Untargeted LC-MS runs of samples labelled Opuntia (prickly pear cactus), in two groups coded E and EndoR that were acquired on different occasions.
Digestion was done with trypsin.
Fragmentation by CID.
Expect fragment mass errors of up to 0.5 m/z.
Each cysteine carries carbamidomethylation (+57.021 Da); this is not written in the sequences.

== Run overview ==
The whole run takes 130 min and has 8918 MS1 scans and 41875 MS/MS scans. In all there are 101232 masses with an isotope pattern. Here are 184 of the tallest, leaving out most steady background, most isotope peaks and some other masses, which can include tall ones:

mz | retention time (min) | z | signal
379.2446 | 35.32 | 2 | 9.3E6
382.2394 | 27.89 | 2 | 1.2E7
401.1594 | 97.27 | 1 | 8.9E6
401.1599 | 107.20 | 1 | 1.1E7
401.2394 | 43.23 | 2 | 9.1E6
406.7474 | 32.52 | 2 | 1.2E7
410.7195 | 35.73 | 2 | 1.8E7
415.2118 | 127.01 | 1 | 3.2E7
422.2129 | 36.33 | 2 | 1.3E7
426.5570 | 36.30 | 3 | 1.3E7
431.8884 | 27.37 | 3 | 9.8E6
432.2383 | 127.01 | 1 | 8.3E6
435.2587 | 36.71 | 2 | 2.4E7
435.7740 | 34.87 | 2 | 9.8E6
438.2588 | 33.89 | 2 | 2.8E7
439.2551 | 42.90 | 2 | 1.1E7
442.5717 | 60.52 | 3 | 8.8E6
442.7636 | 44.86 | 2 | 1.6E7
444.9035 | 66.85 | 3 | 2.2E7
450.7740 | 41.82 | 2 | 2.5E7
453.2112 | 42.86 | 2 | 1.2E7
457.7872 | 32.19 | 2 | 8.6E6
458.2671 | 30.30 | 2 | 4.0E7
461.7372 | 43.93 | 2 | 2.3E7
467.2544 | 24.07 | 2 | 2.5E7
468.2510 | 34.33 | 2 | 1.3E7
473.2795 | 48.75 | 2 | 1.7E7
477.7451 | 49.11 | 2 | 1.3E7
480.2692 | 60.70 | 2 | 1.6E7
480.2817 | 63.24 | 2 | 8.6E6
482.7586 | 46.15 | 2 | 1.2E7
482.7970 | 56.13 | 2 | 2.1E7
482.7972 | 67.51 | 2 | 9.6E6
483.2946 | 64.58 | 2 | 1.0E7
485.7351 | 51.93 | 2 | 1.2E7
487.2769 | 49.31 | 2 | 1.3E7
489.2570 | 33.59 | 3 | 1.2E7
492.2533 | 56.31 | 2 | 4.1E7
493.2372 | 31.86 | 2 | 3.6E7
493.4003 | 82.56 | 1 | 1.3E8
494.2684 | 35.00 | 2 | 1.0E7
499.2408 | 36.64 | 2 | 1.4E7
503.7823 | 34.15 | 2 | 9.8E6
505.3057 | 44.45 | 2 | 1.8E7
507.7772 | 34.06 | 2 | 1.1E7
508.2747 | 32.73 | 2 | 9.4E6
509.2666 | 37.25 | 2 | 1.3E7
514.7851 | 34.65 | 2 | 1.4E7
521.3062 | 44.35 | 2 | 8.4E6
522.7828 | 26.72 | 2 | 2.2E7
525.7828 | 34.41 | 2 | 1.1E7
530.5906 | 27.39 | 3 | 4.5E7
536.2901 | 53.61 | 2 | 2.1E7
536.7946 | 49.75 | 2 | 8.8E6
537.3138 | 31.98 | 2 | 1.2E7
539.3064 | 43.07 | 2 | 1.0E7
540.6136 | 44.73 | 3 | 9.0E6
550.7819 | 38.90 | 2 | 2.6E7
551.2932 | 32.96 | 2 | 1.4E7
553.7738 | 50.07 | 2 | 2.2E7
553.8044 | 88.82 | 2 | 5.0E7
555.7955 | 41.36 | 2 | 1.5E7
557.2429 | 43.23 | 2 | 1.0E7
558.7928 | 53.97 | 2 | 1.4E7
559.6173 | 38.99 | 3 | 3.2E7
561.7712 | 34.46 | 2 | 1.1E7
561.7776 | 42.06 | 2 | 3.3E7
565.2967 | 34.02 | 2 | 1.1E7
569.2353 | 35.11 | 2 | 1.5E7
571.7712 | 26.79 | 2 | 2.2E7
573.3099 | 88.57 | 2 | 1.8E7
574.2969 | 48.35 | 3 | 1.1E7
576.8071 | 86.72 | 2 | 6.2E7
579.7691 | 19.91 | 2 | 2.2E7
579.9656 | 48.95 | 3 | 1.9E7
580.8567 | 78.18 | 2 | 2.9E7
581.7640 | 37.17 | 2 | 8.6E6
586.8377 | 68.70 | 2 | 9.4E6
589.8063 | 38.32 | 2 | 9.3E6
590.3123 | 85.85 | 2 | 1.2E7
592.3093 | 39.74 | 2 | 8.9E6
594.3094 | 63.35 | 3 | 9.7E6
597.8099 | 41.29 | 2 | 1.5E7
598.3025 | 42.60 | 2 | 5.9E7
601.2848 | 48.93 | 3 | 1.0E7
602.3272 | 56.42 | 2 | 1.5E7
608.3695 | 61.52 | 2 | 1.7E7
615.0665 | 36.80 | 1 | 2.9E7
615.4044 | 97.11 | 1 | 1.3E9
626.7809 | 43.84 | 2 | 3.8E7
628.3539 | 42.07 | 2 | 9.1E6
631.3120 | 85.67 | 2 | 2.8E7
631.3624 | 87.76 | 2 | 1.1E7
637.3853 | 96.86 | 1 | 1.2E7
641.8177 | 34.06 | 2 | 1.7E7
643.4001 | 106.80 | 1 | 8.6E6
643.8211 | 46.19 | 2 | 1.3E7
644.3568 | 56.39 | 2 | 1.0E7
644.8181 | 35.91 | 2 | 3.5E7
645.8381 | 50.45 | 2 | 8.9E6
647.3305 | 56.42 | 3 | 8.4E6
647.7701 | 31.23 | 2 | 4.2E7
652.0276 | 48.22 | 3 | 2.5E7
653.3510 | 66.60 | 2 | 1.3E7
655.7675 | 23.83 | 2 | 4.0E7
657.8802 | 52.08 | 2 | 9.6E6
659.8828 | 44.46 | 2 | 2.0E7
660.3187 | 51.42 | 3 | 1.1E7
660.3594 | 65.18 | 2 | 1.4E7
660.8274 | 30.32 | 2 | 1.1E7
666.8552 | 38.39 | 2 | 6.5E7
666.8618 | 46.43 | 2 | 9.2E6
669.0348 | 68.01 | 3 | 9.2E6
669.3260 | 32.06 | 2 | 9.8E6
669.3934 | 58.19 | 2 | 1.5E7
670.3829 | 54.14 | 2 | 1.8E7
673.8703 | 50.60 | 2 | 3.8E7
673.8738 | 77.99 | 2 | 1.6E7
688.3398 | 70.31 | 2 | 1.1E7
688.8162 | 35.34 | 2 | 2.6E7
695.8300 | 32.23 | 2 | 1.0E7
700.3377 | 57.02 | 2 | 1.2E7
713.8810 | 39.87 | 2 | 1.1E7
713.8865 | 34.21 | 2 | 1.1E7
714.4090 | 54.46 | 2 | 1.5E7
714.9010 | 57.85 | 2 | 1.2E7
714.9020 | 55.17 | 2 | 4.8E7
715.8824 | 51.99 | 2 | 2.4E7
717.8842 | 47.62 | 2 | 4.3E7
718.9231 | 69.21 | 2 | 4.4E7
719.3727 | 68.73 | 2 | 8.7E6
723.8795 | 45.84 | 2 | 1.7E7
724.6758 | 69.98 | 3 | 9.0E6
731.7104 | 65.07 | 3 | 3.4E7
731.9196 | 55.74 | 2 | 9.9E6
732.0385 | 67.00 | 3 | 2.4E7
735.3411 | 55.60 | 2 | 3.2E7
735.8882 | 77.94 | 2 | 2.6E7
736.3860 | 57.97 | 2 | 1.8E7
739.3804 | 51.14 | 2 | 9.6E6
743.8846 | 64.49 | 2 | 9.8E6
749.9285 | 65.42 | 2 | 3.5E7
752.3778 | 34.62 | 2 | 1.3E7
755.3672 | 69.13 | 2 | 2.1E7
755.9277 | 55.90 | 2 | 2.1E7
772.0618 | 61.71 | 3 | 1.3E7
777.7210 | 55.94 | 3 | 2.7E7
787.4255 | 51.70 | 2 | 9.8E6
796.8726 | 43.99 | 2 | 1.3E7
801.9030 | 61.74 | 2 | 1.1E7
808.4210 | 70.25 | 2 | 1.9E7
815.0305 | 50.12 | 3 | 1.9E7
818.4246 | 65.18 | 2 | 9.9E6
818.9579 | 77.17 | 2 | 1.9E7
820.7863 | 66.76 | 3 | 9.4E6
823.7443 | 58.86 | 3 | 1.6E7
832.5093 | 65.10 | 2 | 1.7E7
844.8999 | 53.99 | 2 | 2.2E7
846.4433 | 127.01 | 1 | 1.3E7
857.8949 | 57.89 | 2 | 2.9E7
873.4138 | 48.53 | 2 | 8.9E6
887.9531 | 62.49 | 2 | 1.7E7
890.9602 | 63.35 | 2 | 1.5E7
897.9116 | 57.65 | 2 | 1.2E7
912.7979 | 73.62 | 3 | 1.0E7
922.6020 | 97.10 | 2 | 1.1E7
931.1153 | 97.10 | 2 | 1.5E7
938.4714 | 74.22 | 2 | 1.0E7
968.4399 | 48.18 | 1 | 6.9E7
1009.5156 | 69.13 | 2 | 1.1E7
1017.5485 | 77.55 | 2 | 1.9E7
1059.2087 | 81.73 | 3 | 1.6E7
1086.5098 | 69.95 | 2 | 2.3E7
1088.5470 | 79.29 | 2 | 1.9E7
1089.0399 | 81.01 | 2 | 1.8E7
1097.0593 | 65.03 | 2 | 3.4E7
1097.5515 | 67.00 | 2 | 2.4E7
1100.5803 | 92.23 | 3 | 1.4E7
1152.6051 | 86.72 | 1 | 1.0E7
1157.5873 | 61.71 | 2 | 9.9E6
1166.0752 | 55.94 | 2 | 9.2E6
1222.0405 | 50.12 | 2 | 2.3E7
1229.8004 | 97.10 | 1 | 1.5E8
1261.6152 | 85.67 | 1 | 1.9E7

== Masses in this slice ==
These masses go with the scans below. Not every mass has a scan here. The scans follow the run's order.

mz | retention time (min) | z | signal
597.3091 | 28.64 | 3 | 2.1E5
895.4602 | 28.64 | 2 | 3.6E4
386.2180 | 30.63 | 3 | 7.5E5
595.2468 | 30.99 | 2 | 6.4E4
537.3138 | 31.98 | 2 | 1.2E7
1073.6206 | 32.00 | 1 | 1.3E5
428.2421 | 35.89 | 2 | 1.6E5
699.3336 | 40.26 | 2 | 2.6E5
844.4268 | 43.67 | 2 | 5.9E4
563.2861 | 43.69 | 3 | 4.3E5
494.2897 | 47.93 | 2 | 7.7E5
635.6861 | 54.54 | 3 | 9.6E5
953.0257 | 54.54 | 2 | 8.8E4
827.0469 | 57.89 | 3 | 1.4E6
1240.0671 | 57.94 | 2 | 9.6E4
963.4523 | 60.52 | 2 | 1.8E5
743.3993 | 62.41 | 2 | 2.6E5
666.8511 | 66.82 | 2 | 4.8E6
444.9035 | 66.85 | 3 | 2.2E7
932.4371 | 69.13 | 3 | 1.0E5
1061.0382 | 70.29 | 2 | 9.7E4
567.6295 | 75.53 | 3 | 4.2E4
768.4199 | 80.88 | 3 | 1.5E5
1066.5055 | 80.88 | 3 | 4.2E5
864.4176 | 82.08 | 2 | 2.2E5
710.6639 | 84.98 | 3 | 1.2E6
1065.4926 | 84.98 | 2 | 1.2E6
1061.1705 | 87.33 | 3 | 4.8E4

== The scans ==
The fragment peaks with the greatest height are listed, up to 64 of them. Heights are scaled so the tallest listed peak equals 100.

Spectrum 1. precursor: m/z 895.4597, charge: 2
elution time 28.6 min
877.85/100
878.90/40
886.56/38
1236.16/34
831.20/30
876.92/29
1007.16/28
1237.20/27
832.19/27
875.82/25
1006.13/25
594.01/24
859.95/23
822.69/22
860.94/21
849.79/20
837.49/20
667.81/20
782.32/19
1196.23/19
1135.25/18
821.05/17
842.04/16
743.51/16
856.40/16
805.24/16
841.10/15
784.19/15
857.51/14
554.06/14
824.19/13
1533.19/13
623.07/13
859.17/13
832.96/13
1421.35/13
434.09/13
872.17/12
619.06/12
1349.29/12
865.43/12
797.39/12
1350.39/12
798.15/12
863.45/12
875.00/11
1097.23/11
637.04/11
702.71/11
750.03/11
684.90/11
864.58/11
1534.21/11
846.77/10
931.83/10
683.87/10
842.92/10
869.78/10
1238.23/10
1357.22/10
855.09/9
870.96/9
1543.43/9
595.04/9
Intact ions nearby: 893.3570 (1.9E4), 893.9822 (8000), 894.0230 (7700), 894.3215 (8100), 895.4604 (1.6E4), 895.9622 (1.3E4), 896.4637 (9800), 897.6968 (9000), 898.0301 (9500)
Peak identities:
- y(4), 434.09
- y(5), 594.01
- y(7), 821.05
- y(9), 1006.13
- y(10), 1135.25
- y(11), 1236.16
- y(12), 1349.29
- y(15)²⁺, 831.20
- b(5), 554.06
- b(7), 784.19
- b(8), 841.10
- b(10), 1097.23
- b(6)-H2O, 637.04
- b(8)-NH3, 824.19
- precursor-H2O²⁺, 886.56
- y(5) iso1, 595.04
- y(11) iso1, 1237.20
- y(12) iso1, 1350.39
Putative IDs: {"KQLALTEGQQVCGETK": 0.99}

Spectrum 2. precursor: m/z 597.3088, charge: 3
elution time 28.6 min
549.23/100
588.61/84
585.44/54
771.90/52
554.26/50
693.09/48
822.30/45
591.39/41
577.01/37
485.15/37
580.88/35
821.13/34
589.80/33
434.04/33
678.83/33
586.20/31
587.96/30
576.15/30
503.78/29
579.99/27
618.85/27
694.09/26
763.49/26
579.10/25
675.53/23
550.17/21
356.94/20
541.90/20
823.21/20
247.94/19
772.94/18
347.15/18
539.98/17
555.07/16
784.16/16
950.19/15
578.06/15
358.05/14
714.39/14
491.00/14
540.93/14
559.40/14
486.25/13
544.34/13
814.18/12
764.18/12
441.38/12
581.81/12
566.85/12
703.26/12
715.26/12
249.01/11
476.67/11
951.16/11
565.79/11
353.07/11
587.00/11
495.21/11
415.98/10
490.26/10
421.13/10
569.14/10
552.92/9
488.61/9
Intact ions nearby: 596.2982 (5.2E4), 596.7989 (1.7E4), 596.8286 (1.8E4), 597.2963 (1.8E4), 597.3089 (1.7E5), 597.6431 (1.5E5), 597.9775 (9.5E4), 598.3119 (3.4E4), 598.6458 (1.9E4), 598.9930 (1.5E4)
The same neutral mass as scan 1, at another charge and at about the same time. The peaks in common include that scan's b(5), b(7), y(4) and y(7).
Peak identities:
- y(2), 247.94
- y(4), 434.04
- y(6), 693.09
- y(6)²⁺, 347.15
- y(7), 821.13
- y(9)²⁺, 503.78
- y(11)²⁺, 618.85
- y(12)²⁺, 675.53
- b(5), 554.26
- b(7), 784.16
- b(8)²⁺, 421.13
- b(9)²⁺, 485.15
- b(10)²⁺, 549.23
- b(12)²⁺, 678.83
- b(14)²⁺, 771.90
- b(15)²⁺, 822.30
- b(3)-NH3, 353.07
- precursor-H2O³⁺, 591.39
- b(5) iso1, 555.07
- y(6) iso1, 694.09
Putative IDs: {"KQLALTEGQQVCGETK": 0.99}

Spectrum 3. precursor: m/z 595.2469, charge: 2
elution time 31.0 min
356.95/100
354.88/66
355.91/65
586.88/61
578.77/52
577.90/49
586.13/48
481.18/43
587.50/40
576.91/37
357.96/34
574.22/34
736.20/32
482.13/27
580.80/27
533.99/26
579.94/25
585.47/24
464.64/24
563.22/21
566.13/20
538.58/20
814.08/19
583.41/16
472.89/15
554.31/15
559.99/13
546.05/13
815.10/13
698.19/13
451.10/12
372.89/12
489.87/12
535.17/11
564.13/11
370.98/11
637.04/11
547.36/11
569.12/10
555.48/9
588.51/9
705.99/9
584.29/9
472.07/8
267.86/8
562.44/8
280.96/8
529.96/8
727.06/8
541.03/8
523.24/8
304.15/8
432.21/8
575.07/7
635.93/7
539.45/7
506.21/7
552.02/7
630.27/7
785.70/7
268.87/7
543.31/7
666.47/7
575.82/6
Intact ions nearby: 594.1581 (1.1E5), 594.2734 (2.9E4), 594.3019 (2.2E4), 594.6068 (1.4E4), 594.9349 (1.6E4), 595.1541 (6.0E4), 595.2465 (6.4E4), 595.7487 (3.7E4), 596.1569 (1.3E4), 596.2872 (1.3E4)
Peak identities:
- y(2), 304.15
- y(3), 451.10
- y(7)²⁺, 481.18
- b(5)-H2O, 574.22
- precursor-H2O²⁺, 586.13
- b(5)-H2O iso1, 575.07
Putative IDs: {"LDM[Oxidation]SEFM[Oxidation]ER": 0.75}

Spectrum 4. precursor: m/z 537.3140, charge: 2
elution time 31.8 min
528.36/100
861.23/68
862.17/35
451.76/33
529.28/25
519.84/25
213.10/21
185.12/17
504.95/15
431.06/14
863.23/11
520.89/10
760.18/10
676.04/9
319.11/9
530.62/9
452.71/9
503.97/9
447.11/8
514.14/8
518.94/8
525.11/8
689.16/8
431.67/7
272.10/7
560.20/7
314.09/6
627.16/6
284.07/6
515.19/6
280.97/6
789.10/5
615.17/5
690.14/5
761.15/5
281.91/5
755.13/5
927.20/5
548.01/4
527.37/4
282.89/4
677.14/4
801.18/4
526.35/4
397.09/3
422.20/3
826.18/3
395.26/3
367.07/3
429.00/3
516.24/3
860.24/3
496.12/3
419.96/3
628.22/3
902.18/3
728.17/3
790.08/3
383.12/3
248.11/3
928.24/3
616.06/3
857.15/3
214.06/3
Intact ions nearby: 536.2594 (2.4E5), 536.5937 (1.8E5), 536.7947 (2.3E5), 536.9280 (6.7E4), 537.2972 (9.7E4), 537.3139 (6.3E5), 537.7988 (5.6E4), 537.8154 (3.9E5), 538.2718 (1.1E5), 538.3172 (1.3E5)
Peak identities:
- y(2), 248.11
- y(3), 319.11
- y(4), 447.11
- y(5), 560.20
- y(6), 689.16
- y(7), 760.18
- y(8), 861.23
- y(8)²⁺, 431.06
- b(2), 213.10
- b(3), 314.09
- b(5), 514.14
- b(6), 627.16
- b(4)-H2O, 367.07
- b(5)-H2O, 496.12
- a(2), 185.12
- precursor-H2O²⁺, 528.36
- b(6) iso1, 628.22
- y(7) iso1, 761.15
- y(8) iso1, 862.17
Putative IDs: {"LVTAELQATK": 0.99}

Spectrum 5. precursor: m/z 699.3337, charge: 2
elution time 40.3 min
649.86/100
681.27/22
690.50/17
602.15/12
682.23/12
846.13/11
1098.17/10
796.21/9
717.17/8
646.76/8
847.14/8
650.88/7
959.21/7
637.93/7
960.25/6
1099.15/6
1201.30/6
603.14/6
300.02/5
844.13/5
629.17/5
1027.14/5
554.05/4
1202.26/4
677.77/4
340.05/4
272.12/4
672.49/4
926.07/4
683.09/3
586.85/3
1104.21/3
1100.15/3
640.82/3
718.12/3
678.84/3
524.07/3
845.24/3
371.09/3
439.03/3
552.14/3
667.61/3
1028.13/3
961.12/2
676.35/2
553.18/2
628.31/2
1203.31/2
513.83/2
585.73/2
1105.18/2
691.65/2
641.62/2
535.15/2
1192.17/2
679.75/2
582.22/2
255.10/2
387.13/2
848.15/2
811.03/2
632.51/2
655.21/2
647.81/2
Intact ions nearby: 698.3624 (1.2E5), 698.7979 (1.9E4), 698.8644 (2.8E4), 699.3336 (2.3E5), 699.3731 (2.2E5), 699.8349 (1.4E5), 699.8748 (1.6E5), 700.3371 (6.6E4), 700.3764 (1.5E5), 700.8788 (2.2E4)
Peak identities:
- y(5), 554.05
- y(8), 926.07
- y(9), 1027.14
- y(10), 1098.17
- b(2), 300.02
- b(3), 371.09
- b(7), 844.13
- b(9), 1104.21
- b(11)²⁺, 646.76
- y(4)-H2O, 439.03
- b(7) iso1, 845.24
- y(9) iso1, 1028.13
- y(10) iso1, 1099.15
- b(9) iso1, 1105.18
Putative IDs: {"WLATDKEPYSTS": 0.99}

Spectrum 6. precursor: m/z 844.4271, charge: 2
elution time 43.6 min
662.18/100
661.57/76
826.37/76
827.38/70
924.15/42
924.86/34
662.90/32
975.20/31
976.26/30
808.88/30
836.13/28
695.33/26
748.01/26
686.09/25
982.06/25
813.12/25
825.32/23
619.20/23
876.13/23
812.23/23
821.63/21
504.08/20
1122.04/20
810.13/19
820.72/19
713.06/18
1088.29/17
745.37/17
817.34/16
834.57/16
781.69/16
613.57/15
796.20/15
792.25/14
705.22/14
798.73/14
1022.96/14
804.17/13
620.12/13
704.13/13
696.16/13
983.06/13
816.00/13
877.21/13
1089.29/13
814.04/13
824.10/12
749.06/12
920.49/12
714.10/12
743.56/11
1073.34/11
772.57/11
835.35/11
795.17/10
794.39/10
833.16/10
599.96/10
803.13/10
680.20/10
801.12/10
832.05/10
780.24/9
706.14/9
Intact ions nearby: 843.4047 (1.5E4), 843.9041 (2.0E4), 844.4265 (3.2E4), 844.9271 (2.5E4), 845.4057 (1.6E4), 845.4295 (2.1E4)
Peak identities:
- y(5), 619.20
- y(6), 748.01
- y(7), 876.13
- y(8), 975.20
- y(9), 1088.29
- y(11)²⁺, 662.18
- b(5), 599.96
- b(6), 713.06
- b(7), 812.23
- y(4)-H2O, 504.08
- y(6) iso1, 749.06
- y(7) iso1, 877.21
- y(9) iso1, 1089.29
Putative IDs: {"SYDPHIVQEPAIYR": 0.99}

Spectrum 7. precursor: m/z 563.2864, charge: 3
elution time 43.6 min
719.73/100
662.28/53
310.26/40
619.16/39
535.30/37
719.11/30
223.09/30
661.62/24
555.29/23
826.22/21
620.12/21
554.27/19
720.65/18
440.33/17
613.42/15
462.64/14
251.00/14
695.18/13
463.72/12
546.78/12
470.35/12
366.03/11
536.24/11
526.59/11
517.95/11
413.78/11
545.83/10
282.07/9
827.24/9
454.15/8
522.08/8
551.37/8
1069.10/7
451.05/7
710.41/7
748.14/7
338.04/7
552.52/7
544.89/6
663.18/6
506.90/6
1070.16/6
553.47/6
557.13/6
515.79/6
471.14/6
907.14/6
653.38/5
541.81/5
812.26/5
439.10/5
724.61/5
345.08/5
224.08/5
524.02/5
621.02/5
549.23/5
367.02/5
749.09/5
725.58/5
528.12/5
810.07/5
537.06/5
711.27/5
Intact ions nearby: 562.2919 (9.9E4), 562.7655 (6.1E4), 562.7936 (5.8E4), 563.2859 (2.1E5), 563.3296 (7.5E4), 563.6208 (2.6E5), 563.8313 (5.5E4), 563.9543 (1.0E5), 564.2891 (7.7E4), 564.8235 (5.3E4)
Peak identities:
- y(3), 451.05
- y(4), 522.08
- y(5)²⁺, 310.26
- y(9)²⁺, 544.89
- y(10)²⁺, 613.42
- y(11)²⁺, 662.28
- y(12)²⁺, 719.73
- b(2), 251.00
- b(3), 366.03
- b(7), 812.26
- b(9)²⁺, 535.30
- b(6)-H2O, 695.18
- a(2), 223.09
- y(5) or b(11)²⁺, 619.16
Putative IDs: {"SYDPHIVQEPAIYR": 0.99}

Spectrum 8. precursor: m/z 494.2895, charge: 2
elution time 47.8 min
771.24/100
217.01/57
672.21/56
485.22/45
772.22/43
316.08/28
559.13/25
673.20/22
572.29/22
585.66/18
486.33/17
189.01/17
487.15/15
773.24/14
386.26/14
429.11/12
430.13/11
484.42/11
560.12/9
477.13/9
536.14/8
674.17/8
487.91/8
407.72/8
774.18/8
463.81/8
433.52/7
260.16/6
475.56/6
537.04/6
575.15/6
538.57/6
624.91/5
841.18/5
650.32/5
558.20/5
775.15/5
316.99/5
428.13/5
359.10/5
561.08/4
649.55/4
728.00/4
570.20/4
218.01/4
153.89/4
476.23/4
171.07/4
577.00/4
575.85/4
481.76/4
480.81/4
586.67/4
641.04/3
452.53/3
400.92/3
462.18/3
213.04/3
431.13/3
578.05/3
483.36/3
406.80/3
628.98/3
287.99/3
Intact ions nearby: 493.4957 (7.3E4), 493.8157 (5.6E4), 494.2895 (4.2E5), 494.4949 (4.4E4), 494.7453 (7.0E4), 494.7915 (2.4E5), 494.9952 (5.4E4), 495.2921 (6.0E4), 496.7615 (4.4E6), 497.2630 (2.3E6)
Peak identities:
- y(2), 260.16
- y(3), 359.10
- y(5), 559.13
- y(6), 672.21
- y(7), 771.24
- y(7)²⁺, 386.26
- b(2), 217.01
- b(3), 316.08
- b(4), 429.11
- b(5), 558.20
- b(8), 841.18
- a(2), 189.01
- a(3), 287.99
- precursor-H2O²⁺, 485.22
- y(5) iso1, 560.12
- y(6) iso1, 673.20
- y(7) iso1, 772.22
Putative IDs: {"SEVLEAVLK": 0.99}

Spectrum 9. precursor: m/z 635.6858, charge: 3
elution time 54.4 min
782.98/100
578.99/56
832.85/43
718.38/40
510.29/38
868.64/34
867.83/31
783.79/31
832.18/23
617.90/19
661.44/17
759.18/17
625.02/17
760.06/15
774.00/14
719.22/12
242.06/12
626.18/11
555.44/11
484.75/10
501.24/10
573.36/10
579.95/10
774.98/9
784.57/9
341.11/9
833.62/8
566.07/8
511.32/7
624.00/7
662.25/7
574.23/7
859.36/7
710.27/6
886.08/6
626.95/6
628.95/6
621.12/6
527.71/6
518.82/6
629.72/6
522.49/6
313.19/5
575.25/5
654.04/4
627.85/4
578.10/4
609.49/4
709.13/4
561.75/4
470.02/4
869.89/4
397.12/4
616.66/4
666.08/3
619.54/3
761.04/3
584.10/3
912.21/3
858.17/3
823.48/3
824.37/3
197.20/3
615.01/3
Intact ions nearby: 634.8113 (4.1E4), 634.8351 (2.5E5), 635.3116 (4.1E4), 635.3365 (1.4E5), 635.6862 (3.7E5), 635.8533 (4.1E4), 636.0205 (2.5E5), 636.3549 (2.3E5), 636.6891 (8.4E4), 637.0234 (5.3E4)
Peak identities:
- y(9)²⁺, 510.29
- y(11)²⁺, 617.90
- y(12)²⁺, 661.44
- y(13)²⁺, 718.38
- y(14)²⁺, 782.98
- y(15)²⁺, 832.85
- y(15)³⁺, 555.44
- y(16)²⁺, 867.83
- y(16)³⁺, 578.99
- b(3), 242.06
- b(4), 341.11
- y(14)-H2O²⁺, 774.00
Putative IDs: {"GLAVENSSQPHGLELIIK": 0.99}

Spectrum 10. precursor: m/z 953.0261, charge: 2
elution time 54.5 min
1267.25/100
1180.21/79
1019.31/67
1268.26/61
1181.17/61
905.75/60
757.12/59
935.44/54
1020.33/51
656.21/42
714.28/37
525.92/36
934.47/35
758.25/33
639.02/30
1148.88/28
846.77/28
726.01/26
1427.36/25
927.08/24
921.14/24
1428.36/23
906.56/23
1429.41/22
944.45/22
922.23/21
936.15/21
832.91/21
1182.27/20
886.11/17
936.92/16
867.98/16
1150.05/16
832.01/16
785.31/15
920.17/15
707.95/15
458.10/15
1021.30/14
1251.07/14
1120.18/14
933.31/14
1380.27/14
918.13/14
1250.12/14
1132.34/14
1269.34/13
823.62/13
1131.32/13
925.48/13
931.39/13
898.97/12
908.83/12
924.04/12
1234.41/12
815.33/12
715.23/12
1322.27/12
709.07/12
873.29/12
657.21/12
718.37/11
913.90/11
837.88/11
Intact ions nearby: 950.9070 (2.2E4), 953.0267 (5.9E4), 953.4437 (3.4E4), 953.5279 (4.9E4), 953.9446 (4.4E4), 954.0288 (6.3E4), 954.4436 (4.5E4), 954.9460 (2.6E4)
Peak identities:
- y(7), 785.31
- y(9), 1019.31
- y(13)²⁺, 718.37
- y(16)²⁺, 867.98
- b(16)²⁺ or y(15)-H2O²⁺, 823.62
- y(9) iso1, 1020.33
Putative IDs: {"GLAVENSSQPHGLELIIK": 0.99}

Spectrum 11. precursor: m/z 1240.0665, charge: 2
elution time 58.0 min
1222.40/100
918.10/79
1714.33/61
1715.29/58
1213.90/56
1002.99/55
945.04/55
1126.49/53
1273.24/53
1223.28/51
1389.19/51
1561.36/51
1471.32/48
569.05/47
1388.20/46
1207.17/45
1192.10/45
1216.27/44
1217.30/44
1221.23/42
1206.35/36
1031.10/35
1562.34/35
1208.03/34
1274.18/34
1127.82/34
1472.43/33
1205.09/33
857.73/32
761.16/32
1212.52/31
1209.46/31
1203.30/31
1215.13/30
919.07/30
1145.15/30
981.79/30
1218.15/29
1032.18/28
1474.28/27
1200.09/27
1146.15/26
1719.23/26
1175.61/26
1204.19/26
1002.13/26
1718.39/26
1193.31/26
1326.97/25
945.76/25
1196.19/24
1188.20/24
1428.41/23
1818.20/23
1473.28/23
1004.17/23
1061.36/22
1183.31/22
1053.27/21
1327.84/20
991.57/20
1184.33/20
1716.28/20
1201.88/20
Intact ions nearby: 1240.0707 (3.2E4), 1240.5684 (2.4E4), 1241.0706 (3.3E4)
Peak identities:
- y(5), 569.05
- y(8), 918.10
- y(9), 1031.10
- y(10), 1145.15
- y(11), 1273.24
- y(12), 1388.20
- y(15), 1718.39
- y(18)²⁺, 1002.13
- y(20)²⁺, 1126.49
- b(7), 761.16
- b(11), 1206.35
- b(14), 1561.36
- b(11)-H2O, 1188.20
- y(8) iso1, 919.07
- y(9) iso1, 1032.18
- y(10) iso1, 1146.15
- y(11) iso1, 1274.18
- b(14) iso1, 1562.34
- y(15) iso1, 1719.23
Putative IDs: {"NLFTDAVNTDDKNIGYEGSYDK": 0.99}

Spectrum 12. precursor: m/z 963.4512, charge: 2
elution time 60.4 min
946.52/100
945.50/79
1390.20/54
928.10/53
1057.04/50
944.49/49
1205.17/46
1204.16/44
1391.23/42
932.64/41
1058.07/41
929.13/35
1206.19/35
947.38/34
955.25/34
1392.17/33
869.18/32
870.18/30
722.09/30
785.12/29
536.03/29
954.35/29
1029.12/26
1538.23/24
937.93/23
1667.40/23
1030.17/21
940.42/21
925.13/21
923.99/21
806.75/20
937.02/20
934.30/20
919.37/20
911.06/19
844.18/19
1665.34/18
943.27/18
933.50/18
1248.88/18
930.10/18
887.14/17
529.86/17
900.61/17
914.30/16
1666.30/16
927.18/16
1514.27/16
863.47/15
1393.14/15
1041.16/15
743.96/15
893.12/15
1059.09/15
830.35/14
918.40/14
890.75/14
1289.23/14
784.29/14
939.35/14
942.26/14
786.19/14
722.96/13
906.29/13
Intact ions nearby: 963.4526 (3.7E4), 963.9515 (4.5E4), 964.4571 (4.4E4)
Peak identities:
- y(4), 536.03
- y(6), 722.09
- y(7), 869.18
- b(7), 844.18
- b(9), 1057.04
- b(10), 1204.16
- b(12), 1390.20
- b(14), 1665.34
- precursor-H2O²⁺, 954.35
- y(6) iso1, 722.96
- b(9) iso1, 1058.07
- b(12) iso1, 1391.23
- b(14) iso1, 1666.30
Putative IDs: {"[Gln->pyro-Glu]-QGRPVCYNVFGEFQNK": 0.90}

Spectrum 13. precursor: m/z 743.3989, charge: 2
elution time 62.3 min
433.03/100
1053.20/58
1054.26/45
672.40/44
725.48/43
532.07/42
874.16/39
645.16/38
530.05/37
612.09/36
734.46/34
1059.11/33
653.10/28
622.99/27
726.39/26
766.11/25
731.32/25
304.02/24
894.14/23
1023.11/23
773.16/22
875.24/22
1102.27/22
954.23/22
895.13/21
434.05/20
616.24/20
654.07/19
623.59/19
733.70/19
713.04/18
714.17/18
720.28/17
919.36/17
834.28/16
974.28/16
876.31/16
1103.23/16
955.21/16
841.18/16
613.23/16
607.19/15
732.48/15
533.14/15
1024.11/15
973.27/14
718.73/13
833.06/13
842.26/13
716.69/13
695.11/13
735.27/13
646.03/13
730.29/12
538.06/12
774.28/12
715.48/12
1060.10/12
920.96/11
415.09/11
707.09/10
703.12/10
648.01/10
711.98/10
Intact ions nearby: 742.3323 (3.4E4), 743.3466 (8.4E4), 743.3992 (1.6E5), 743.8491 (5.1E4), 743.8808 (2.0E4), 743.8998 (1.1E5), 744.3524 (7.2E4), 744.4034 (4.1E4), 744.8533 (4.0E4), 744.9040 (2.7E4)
Peak identities:
- y(2), 304.02
- y(3), 433.03
- y(4), 532.07
- y(5), 645.16
- y(6), 773.16
- y(7), 874.16
- y(8), 973.27
- y(9), 1102.27
- y(11)²⁺, 672.40
- b(6), 612.09
- b(7), 713.04
- b(8), 841.18
- b(9), 954.23
- b(10), 1053.20
- b(7)-H2O, 695.11
- precursor-H2O²⁺, 734.46
- y(3) iso1, 434.05
- y(4) iso1, 533.14
- b(6) iso1, 613.23
- y(5) iso1, 646.03
- y(6) iso1, 774.28
- y(7) iso1, 875.24
- b(9) iso1, 955.21
- b(10) iso1, 1054.26
- y(9) iso1, 1103.23
Putative IDs: {"AALQEVTQLVEER": 0.99}

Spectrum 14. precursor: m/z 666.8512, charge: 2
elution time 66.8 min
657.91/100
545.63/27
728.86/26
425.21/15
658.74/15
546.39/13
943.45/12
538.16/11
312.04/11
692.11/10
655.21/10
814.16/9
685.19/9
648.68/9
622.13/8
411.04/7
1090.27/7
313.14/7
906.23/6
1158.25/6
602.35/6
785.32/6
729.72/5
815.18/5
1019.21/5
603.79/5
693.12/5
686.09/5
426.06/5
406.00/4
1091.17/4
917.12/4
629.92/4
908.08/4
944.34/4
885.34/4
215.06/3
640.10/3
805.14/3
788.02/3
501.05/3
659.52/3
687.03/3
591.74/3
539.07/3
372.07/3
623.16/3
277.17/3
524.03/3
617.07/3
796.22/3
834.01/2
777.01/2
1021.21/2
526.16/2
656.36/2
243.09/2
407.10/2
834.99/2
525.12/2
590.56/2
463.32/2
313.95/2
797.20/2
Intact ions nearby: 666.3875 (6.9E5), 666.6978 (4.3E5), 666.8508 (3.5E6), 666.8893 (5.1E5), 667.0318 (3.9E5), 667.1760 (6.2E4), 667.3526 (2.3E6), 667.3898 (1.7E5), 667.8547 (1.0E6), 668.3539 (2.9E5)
Peak identities:
- y(2), 312.04
- y(3), 425.21
- y(4), 538.16
- y(5), 685.19
- y(6), 814.16
- y(7), 943.45
- y(8), 1090.27
- y(8)²⁺, 545.63
- b(2), 243.09
- y(6)-H2O, 796.22
- b(3)-H2O, 372.07
- b(4)-H2O, 501.05
- a(2), 215.06
- precursor-H2O²⁺, 657.91
- y(3) iso1, 426.06
- y(4) iso1, 539.07
- y(5) iso1, 686.09
- y(6) iso1, 815.18
- y(7) iso1, 944.34
- y(8) iso1, 1091.17
Putative IDs: {"ELFEEFLLHR": 0.99}

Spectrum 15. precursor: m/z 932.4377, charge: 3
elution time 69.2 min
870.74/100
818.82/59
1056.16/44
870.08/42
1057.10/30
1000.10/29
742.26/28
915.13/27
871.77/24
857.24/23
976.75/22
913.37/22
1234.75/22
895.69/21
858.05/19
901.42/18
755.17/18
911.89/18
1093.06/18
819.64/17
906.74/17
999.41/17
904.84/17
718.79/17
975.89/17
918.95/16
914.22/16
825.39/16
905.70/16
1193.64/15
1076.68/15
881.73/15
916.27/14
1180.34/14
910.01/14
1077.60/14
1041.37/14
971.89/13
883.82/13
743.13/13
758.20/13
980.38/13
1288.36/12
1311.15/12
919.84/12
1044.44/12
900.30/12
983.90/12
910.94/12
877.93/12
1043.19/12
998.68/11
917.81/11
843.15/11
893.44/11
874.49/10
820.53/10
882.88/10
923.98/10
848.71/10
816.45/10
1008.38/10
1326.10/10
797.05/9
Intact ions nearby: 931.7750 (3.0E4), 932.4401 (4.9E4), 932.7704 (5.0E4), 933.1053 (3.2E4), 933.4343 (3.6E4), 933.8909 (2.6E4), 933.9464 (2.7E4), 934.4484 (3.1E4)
Peak identities:
- y(7), 742.26
- y(8), 857.24
- y(10), 1043.19
- y(17)²⁺, 870.74
- y(19)²⁺, 1000.10
- y(20)²⁺, 1093.06
- y(23)²⁺, 1234.75
- b(9), 1056.16
- b(25)²⁺, 1311.15
- y(7) iso1, 743.13
- b(9) iso1, 1057.10
Putative IDs: {"LDVPDAWQMPQGGIDEGEDPQSAAIR": 0.70}

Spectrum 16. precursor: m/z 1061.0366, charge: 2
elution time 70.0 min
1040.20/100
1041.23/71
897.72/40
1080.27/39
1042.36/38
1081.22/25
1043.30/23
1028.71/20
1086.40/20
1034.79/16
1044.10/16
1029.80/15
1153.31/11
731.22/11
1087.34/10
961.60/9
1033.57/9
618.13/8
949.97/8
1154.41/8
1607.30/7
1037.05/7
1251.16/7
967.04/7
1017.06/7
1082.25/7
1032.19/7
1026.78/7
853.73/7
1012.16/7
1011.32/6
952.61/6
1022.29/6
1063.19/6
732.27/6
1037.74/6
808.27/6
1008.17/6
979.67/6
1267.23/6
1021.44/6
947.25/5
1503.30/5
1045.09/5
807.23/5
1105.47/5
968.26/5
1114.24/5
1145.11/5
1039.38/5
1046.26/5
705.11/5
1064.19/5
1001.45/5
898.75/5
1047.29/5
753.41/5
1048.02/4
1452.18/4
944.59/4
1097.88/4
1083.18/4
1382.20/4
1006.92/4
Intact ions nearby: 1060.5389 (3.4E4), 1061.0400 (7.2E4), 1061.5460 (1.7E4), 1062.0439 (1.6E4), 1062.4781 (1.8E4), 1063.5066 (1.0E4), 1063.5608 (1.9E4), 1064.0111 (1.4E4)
Peak identities: no assignments
Putative IDs: none found

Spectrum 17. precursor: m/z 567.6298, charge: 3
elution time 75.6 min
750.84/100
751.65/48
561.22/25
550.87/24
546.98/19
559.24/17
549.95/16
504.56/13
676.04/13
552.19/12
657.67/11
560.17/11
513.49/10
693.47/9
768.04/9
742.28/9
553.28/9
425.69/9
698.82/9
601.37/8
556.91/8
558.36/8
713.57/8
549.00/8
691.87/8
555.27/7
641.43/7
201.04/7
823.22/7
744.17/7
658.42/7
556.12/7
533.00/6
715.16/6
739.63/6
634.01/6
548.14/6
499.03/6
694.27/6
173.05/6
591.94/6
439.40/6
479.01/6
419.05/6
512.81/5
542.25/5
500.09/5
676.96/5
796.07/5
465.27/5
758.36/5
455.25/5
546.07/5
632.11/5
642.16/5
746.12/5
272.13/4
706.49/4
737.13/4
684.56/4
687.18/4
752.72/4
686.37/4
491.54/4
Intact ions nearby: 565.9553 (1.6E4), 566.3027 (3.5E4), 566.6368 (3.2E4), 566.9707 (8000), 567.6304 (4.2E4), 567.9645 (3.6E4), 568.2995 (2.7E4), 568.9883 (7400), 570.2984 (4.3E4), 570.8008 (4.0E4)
Peak identities:
- y(2), 272.13
- y(9)²⁺, 601.37
- y(10)²⁺, 657.67
- y(11)²⁺, 693.47
- y(12)²⁺, 750.84
- b(2), 201.04
- b(9)²⁺, 513.49
- b(9)-H2O²⁺, 504.56
Putative IDs: {"SLDALHQLFEQFPR": 0.99}

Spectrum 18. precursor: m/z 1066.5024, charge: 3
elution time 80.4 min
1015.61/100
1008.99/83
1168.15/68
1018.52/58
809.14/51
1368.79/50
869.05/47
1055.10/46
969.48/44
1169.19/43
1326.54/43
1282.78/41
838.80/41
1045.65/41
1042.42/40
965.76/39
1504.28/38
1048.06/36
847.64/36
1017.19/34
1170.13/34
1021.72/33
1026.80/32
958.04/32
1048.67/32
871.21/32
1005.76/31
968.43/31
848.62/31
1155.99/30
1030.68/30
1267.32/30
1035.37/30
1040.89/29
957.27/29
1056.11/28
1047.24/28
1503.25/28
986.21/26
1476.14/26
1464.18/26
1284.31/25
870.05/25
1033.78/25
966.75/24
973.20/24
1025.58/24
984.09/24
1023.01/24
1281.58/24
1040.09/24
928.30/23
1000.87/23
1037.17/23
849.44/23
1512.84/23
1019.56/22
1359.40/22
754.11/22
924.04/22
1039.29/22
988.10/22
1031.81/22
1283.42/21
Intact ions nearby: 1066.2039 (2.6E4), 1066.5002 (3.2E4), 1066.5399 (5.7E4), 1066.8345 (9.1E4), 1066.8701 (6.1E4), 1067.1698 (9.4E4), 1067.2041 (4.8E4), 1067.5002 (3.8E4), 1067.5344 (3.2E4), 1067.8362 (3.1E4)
Peak identities:
- y(6), 754.11
- y(7), 869.05
- y(8), 1055.10
- y(9), 1168.15
- y(10), 1267.32
- y(14)²⁺, 847.64
- y(17)²⁺, 1030.68
- y(21)²⁺, 1282.78
- y(22)²⁺, 1326.54
- y(25)²⁺, 1512.84
- y(25)³⁺, 1008.99
- b(9), 1023.01
- b(13), 1503.25
- b(17)²⁺, 965.76
- b(18)²⁺, 1015.61
- y(8)-H2O, 1037.17
- y(7) iso1, 870.05
- y(8) iso1, 1056.11
- y(9) iso1, 1169.19
Putative IDs: {"TAVM[Oxidation]QSFIEDHIDPSGWVLWDQYTNTK": 0.90}

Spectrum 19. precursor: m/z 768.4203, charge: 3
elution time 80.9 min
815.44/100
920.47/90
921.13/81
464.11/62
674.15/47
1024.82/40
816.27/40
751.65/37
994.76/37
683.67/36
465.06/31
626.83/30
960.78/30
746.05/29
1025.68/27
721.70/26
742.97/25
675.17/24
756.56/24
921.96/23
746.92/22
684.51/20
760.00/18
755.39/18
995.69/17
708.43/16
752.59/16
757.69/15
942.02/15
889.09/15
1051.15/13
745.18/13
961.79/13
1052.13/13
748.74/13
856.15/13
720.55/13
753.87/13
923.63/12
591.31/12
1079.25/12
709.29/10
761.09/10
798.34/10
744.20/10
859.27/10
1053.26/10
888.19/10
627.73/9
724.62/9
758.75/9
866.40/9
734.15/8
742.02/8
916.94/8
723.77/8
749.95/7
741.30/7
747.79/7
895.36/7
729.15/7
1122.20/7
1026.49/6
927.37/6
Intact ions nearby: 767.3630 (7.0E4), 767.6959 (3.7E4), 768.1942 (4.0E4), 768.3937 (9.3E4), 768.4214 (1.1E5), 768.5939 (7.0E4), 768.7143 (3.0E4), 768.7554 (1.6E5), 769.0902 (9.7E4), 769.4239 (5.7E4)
Peak identities:
- y(4), 464.11
- y(6), 674.15
- y(17)²⁺, 916.94
- y(19)²⁺, 994.76
- b(11)²⁺, 591.31
- b(12)²⁺, 626.83
- b(13)²⁺, 708.43
- b(15)²⁺, 815.44
- b(17)²⁺, 920.47
- y(7)-H2O, 755.39
- y(8) or y(16)²⁺, 888.19
- b(20)²⁺ or y(20)-H2O²⁺, 1079.25
- y(6) iso1, 675.17
Putative IDs: {"KWVGGEVIQALAYDVPIPGYK": 0.90}

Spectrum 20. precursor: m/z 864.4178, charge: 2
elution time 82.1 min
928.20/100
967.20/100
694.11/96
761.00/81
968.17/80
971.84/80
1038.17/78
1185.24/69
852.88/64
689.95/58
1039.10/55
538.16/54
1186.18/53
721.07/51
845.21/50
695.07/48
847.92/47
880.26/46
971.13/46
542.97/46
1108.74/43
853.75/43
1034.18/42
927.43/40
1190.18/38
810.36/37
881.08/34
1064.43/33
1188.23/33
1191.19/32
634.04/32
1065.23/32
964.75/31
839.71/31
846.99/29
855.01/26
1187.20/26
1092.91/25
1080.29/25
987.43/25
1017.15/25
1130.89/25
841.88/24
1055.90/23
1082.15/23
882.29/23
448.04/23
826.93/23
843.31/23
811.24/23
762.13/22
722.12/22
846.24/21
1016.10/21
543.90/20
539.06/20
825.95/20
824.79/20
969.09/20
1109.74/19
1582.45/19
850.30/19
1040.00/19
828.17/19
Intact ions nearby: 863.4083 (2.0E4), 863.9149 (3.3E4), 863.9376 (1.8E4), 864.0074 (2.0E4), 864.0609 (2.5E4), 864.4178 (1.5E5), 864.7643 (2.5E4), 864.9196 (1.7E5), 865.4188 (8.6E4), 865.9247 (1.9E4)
Peak identities:
- y(4), 538.16
- y(6), 694.11
- y(7), 880.26
- y(8), 967.20
- y(9), 1038.17
- y(10), 1185.24
- b(5), 542.97
- b(6), 689.95
- b(7), 761.00
- b(8), 847.92
- b(9), 1034.18
- b(11), 1190.18
- b(9)-H2O, 1016.10
- b(9)-NH3, 1017.15
- precursor-H2O²⁺, 855.01
- y(4) iso1, 539.06
- b(5) iso1, 543.90
- y(6) iso1, 695.07
- b(7) iso1, 762.13
- y(7) iso1, 881.08
- y(9) iso1, 1039.10
- y(10) iso1, 1186.18
- b(11) iso1, 1191.19
Putative IDs: {"DDAQLFASWGVDYLK": 0.90}

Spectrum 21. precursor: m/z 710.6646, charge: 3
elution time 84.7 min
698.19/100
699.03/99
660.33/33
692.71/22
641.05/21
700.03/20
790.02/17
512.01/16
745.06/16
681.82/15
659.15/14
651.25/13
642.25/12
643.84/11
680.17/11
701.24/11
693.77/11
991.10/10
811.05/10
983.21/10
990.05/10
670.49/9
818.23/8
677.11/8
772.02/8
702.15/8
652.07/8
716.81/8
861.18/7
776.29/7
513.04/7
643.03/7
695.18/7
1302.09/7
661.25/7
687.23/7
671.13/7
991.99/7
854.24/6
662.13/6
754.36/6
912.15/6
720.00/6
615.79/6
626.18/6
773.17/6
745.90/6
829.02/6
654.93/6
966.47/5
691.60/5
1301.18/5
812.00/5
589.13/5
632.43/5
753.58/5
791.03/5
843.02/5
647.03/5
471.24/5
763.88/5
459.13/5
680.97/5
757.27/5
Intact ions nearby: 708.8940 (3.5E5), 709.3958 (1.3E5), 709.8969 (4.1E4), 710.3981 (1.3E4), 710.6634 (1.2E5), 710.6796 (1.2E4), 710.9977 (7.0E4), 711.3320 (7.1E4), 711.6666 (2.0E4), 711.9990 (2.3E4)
Peak identities:
- y(4), 512.01
- y(5), 641.05
- y(6), 698.19
- y(7), 811.05
- y(8), 912.15
- y(12)²⁺, 670.49
- b(6), 677.11
- b(7), 790.02
- b(8), 861.18
- b(9), 990.05
- b(12)²⁺, 660.33
- b(13)²⁺, 716.81
- b(14)²⁺, 745.06
- y(6)-H2O, 680.17
- y(15)-H2O²⁺, 818.23
- b(6)-H2O, 659.15
- b(12)-H2O²⁺, 651.25
- b(18)-H2O²⁺, 983.21
- y(6)-H2O iso1, 680.97
- b(7) iso1, 791.03
- y(7) iso1, 812.00
Putative IDs: {"EAFEEAIAELDTLGEDSYK": 0.99}

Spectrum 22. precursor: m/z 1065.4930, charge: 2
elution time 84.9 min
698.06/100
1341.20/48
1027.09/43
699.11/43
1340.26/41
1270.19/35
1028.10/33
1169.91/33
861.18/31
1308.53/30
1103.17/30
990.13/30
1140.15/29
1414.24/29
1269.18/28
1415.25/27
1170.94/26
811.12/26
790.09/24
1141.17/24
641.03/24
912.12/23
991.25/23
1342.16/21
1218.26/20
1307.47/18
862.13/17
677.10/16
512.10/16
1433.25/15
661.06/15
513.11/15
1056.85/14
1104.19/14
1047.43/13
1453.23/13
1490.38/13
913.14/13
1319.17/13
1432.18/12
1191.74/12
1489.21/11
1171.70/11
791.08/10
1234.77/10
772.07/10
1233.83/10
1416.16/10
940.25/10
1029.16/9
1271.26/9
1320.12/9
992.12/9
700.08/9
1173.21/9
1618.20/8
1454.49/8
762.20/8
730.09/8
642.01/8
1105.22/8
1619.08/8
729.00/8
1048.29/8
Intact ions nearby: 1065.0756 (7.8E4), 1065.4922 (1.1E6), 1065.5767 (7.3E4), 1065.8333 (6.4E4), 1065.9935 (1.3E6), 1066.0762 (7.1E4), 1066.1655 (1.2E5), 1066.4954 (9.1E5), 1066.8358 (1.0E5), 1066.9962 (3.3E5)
The same neutral mass as scan 21, in a different charge state and at about the same time. Shared peaks include that scan's b(7), b(8), b(9), y(4), y(5), y(6), y(7) and y(8).
Peak identities:
- y(4), 512.10
- y(5), 641.03
- y(6), 698.06
- y(7), 811.12
- y(8), 912.12
- y(9), 1027.09
- y(10), 1140.15
- y(11), 1269.18
- y(12), 1340.26
- b(6), 677.10
- b(7), 790.09
- b(8), 861.18
- b(9), 990.13
- b(10), 1103.17
- b(11), 1218.26
- b(12), 1319.17
- b(7)-H2O, 772.07
- a(7), 762.20
- y(5) iso1, 642.01
- y(6) iso1, 699.11
- b(7) iso1, 791.08
- b(8) iso1, 862.13
- y(8) iso1, 913.14
- b(9) iso1, 991.25
- y(9) iso1, 1028.10
- b(10) iso1, 1104.19
- y(10) iso1, 1141.17
- b(12) iso1, 1320.12
Putative IDs: {"EAFEEAIAELDTLGEDSYK": 0.99}

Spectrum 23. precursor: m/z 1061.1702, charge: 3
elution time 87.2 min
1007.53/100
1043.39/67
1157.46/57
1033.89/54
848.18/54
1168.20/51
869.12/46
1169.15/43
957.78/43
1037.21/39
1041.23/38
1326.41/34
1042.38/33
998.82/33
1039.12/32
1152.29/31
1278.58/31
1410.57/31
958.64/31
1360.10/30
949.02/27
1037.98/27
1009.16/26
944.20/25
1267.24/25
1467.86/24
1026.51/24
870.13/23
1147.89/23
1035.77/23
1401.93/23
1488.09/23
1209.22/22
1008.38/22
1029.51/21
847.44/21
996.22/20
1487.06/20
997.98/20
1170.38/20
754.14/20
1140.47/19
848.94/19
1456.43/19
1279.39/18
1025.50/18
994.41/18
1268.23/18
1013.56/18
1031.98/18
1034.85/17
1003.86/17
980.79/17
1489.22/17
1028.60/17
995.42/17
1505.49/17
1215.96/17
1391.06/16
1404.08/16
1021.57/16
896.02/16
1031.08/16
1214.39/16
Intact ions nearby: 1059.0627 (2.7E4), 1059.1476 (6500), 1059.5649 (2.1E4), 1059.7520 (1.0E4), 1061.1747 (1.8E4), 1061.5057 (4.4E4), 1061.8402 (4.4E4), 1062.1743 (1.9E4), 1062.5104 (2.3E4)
Relative to scan 18, this peptide measures about 16.00 Da lighter. The peaks in common include that scan's y(6), y(7), y(9), y(10) and y(22)²⁺. Shifted by that mass, divided by the ion's charge: scan 18's b(17)²⁺ to 957.78, b(18)²⁺ to 1007.53.
Peak identities:
- y(6), 754.14
- y(7), 869.12
- y(9), 1168.20
- y(10), 1267.24
- y(14)²⁺, 848.18
- y(19)²⁺, 1152.29
- y(20)²⁺, 1209.22
- y(22)²⁺, 1326.41
- b(17)²⁺, 957.78
- b(18)²⁺, 1007.53
- b(20)²⁺, 1157.46
- b(21)²⁺, 1214.39
- b(22)²⁺, 1278.58
- b(23)²⁺, 1360.10
- b(24)²⁺, 1410.57
- b(20)-H2O²⁺, 1147.89
- y(7) iso1, 870.13
- y(9) iso1, 1169.15
- y(10) iso1, 1268.23
Putative IDs: {"TAVMQSFIEDHIDPSGWVLWDQYTNTK": 0.99}

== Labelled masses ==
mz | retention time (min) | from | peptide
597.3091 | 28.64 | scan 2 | KQLALTEGQQVCGETK
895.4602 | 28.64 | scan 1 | KQLALTEGQQVCGETK
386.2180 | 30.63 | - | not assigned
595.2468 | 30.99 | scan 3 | LDM[Oxidation]SEFM[Oxidation]ER (uncertain)
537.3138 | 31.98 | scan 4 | LVTAELQATK
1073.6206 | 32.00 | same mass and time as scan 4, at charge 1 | LVTAELQATK
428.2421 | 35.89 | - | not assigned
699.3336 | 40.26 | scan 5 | WLATDKEPYSTS
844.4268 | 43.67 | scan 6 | SYDPHIVQEPAIYR
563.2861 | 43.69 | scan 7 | SYDPHIVQEPAIYR
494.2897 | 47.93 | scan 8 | SEVLEAVLK
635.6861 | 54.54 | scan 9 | GLAVENSSQPHGLELIIK
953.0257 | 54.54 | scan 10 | GLAVENSSQPHGLELIIK
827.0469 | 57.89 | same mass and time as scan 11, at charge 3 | NLFTDAVNTDDKNIGYEGSYDK
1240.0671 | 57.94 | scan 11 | NLFTDAVNTDDKNIGYEGSYDK
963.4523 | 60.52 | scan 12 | [Gln->pyro-Glu]-QGRPVCYNVFGEFQNK
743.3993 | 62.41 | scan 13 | AALQEVTQLVEER
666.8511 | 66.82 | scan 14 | ELFEEFLLHR
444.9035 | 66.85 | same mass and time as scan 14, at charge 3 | ELFEEFLLHR
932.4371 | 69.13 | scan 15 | LDVPDAWQMPQGGIDEGEDPQSAAIR (uncertain)
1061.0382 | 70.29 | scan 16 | not assigned
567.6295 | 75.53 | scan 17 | SLDALHQLFEQFPR
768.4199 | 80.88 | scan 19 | KWVGGEVIQALAYDVPIPGYK
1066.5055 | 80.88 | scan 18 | TAVM[Oxidation]QSFIEDHIDPSGWVLWDQYTNTK
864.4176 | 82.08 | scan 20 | DDAQLFASWGVDYLK
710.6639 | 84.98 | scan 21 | EAFEEAIAELDTLGEDSYK
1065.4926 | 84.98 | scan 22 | EAFEEAIAELDTLGEDSYK
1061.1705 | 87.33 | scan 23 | TAVMQSFIEDHIDPSGWVLWDQYTNTK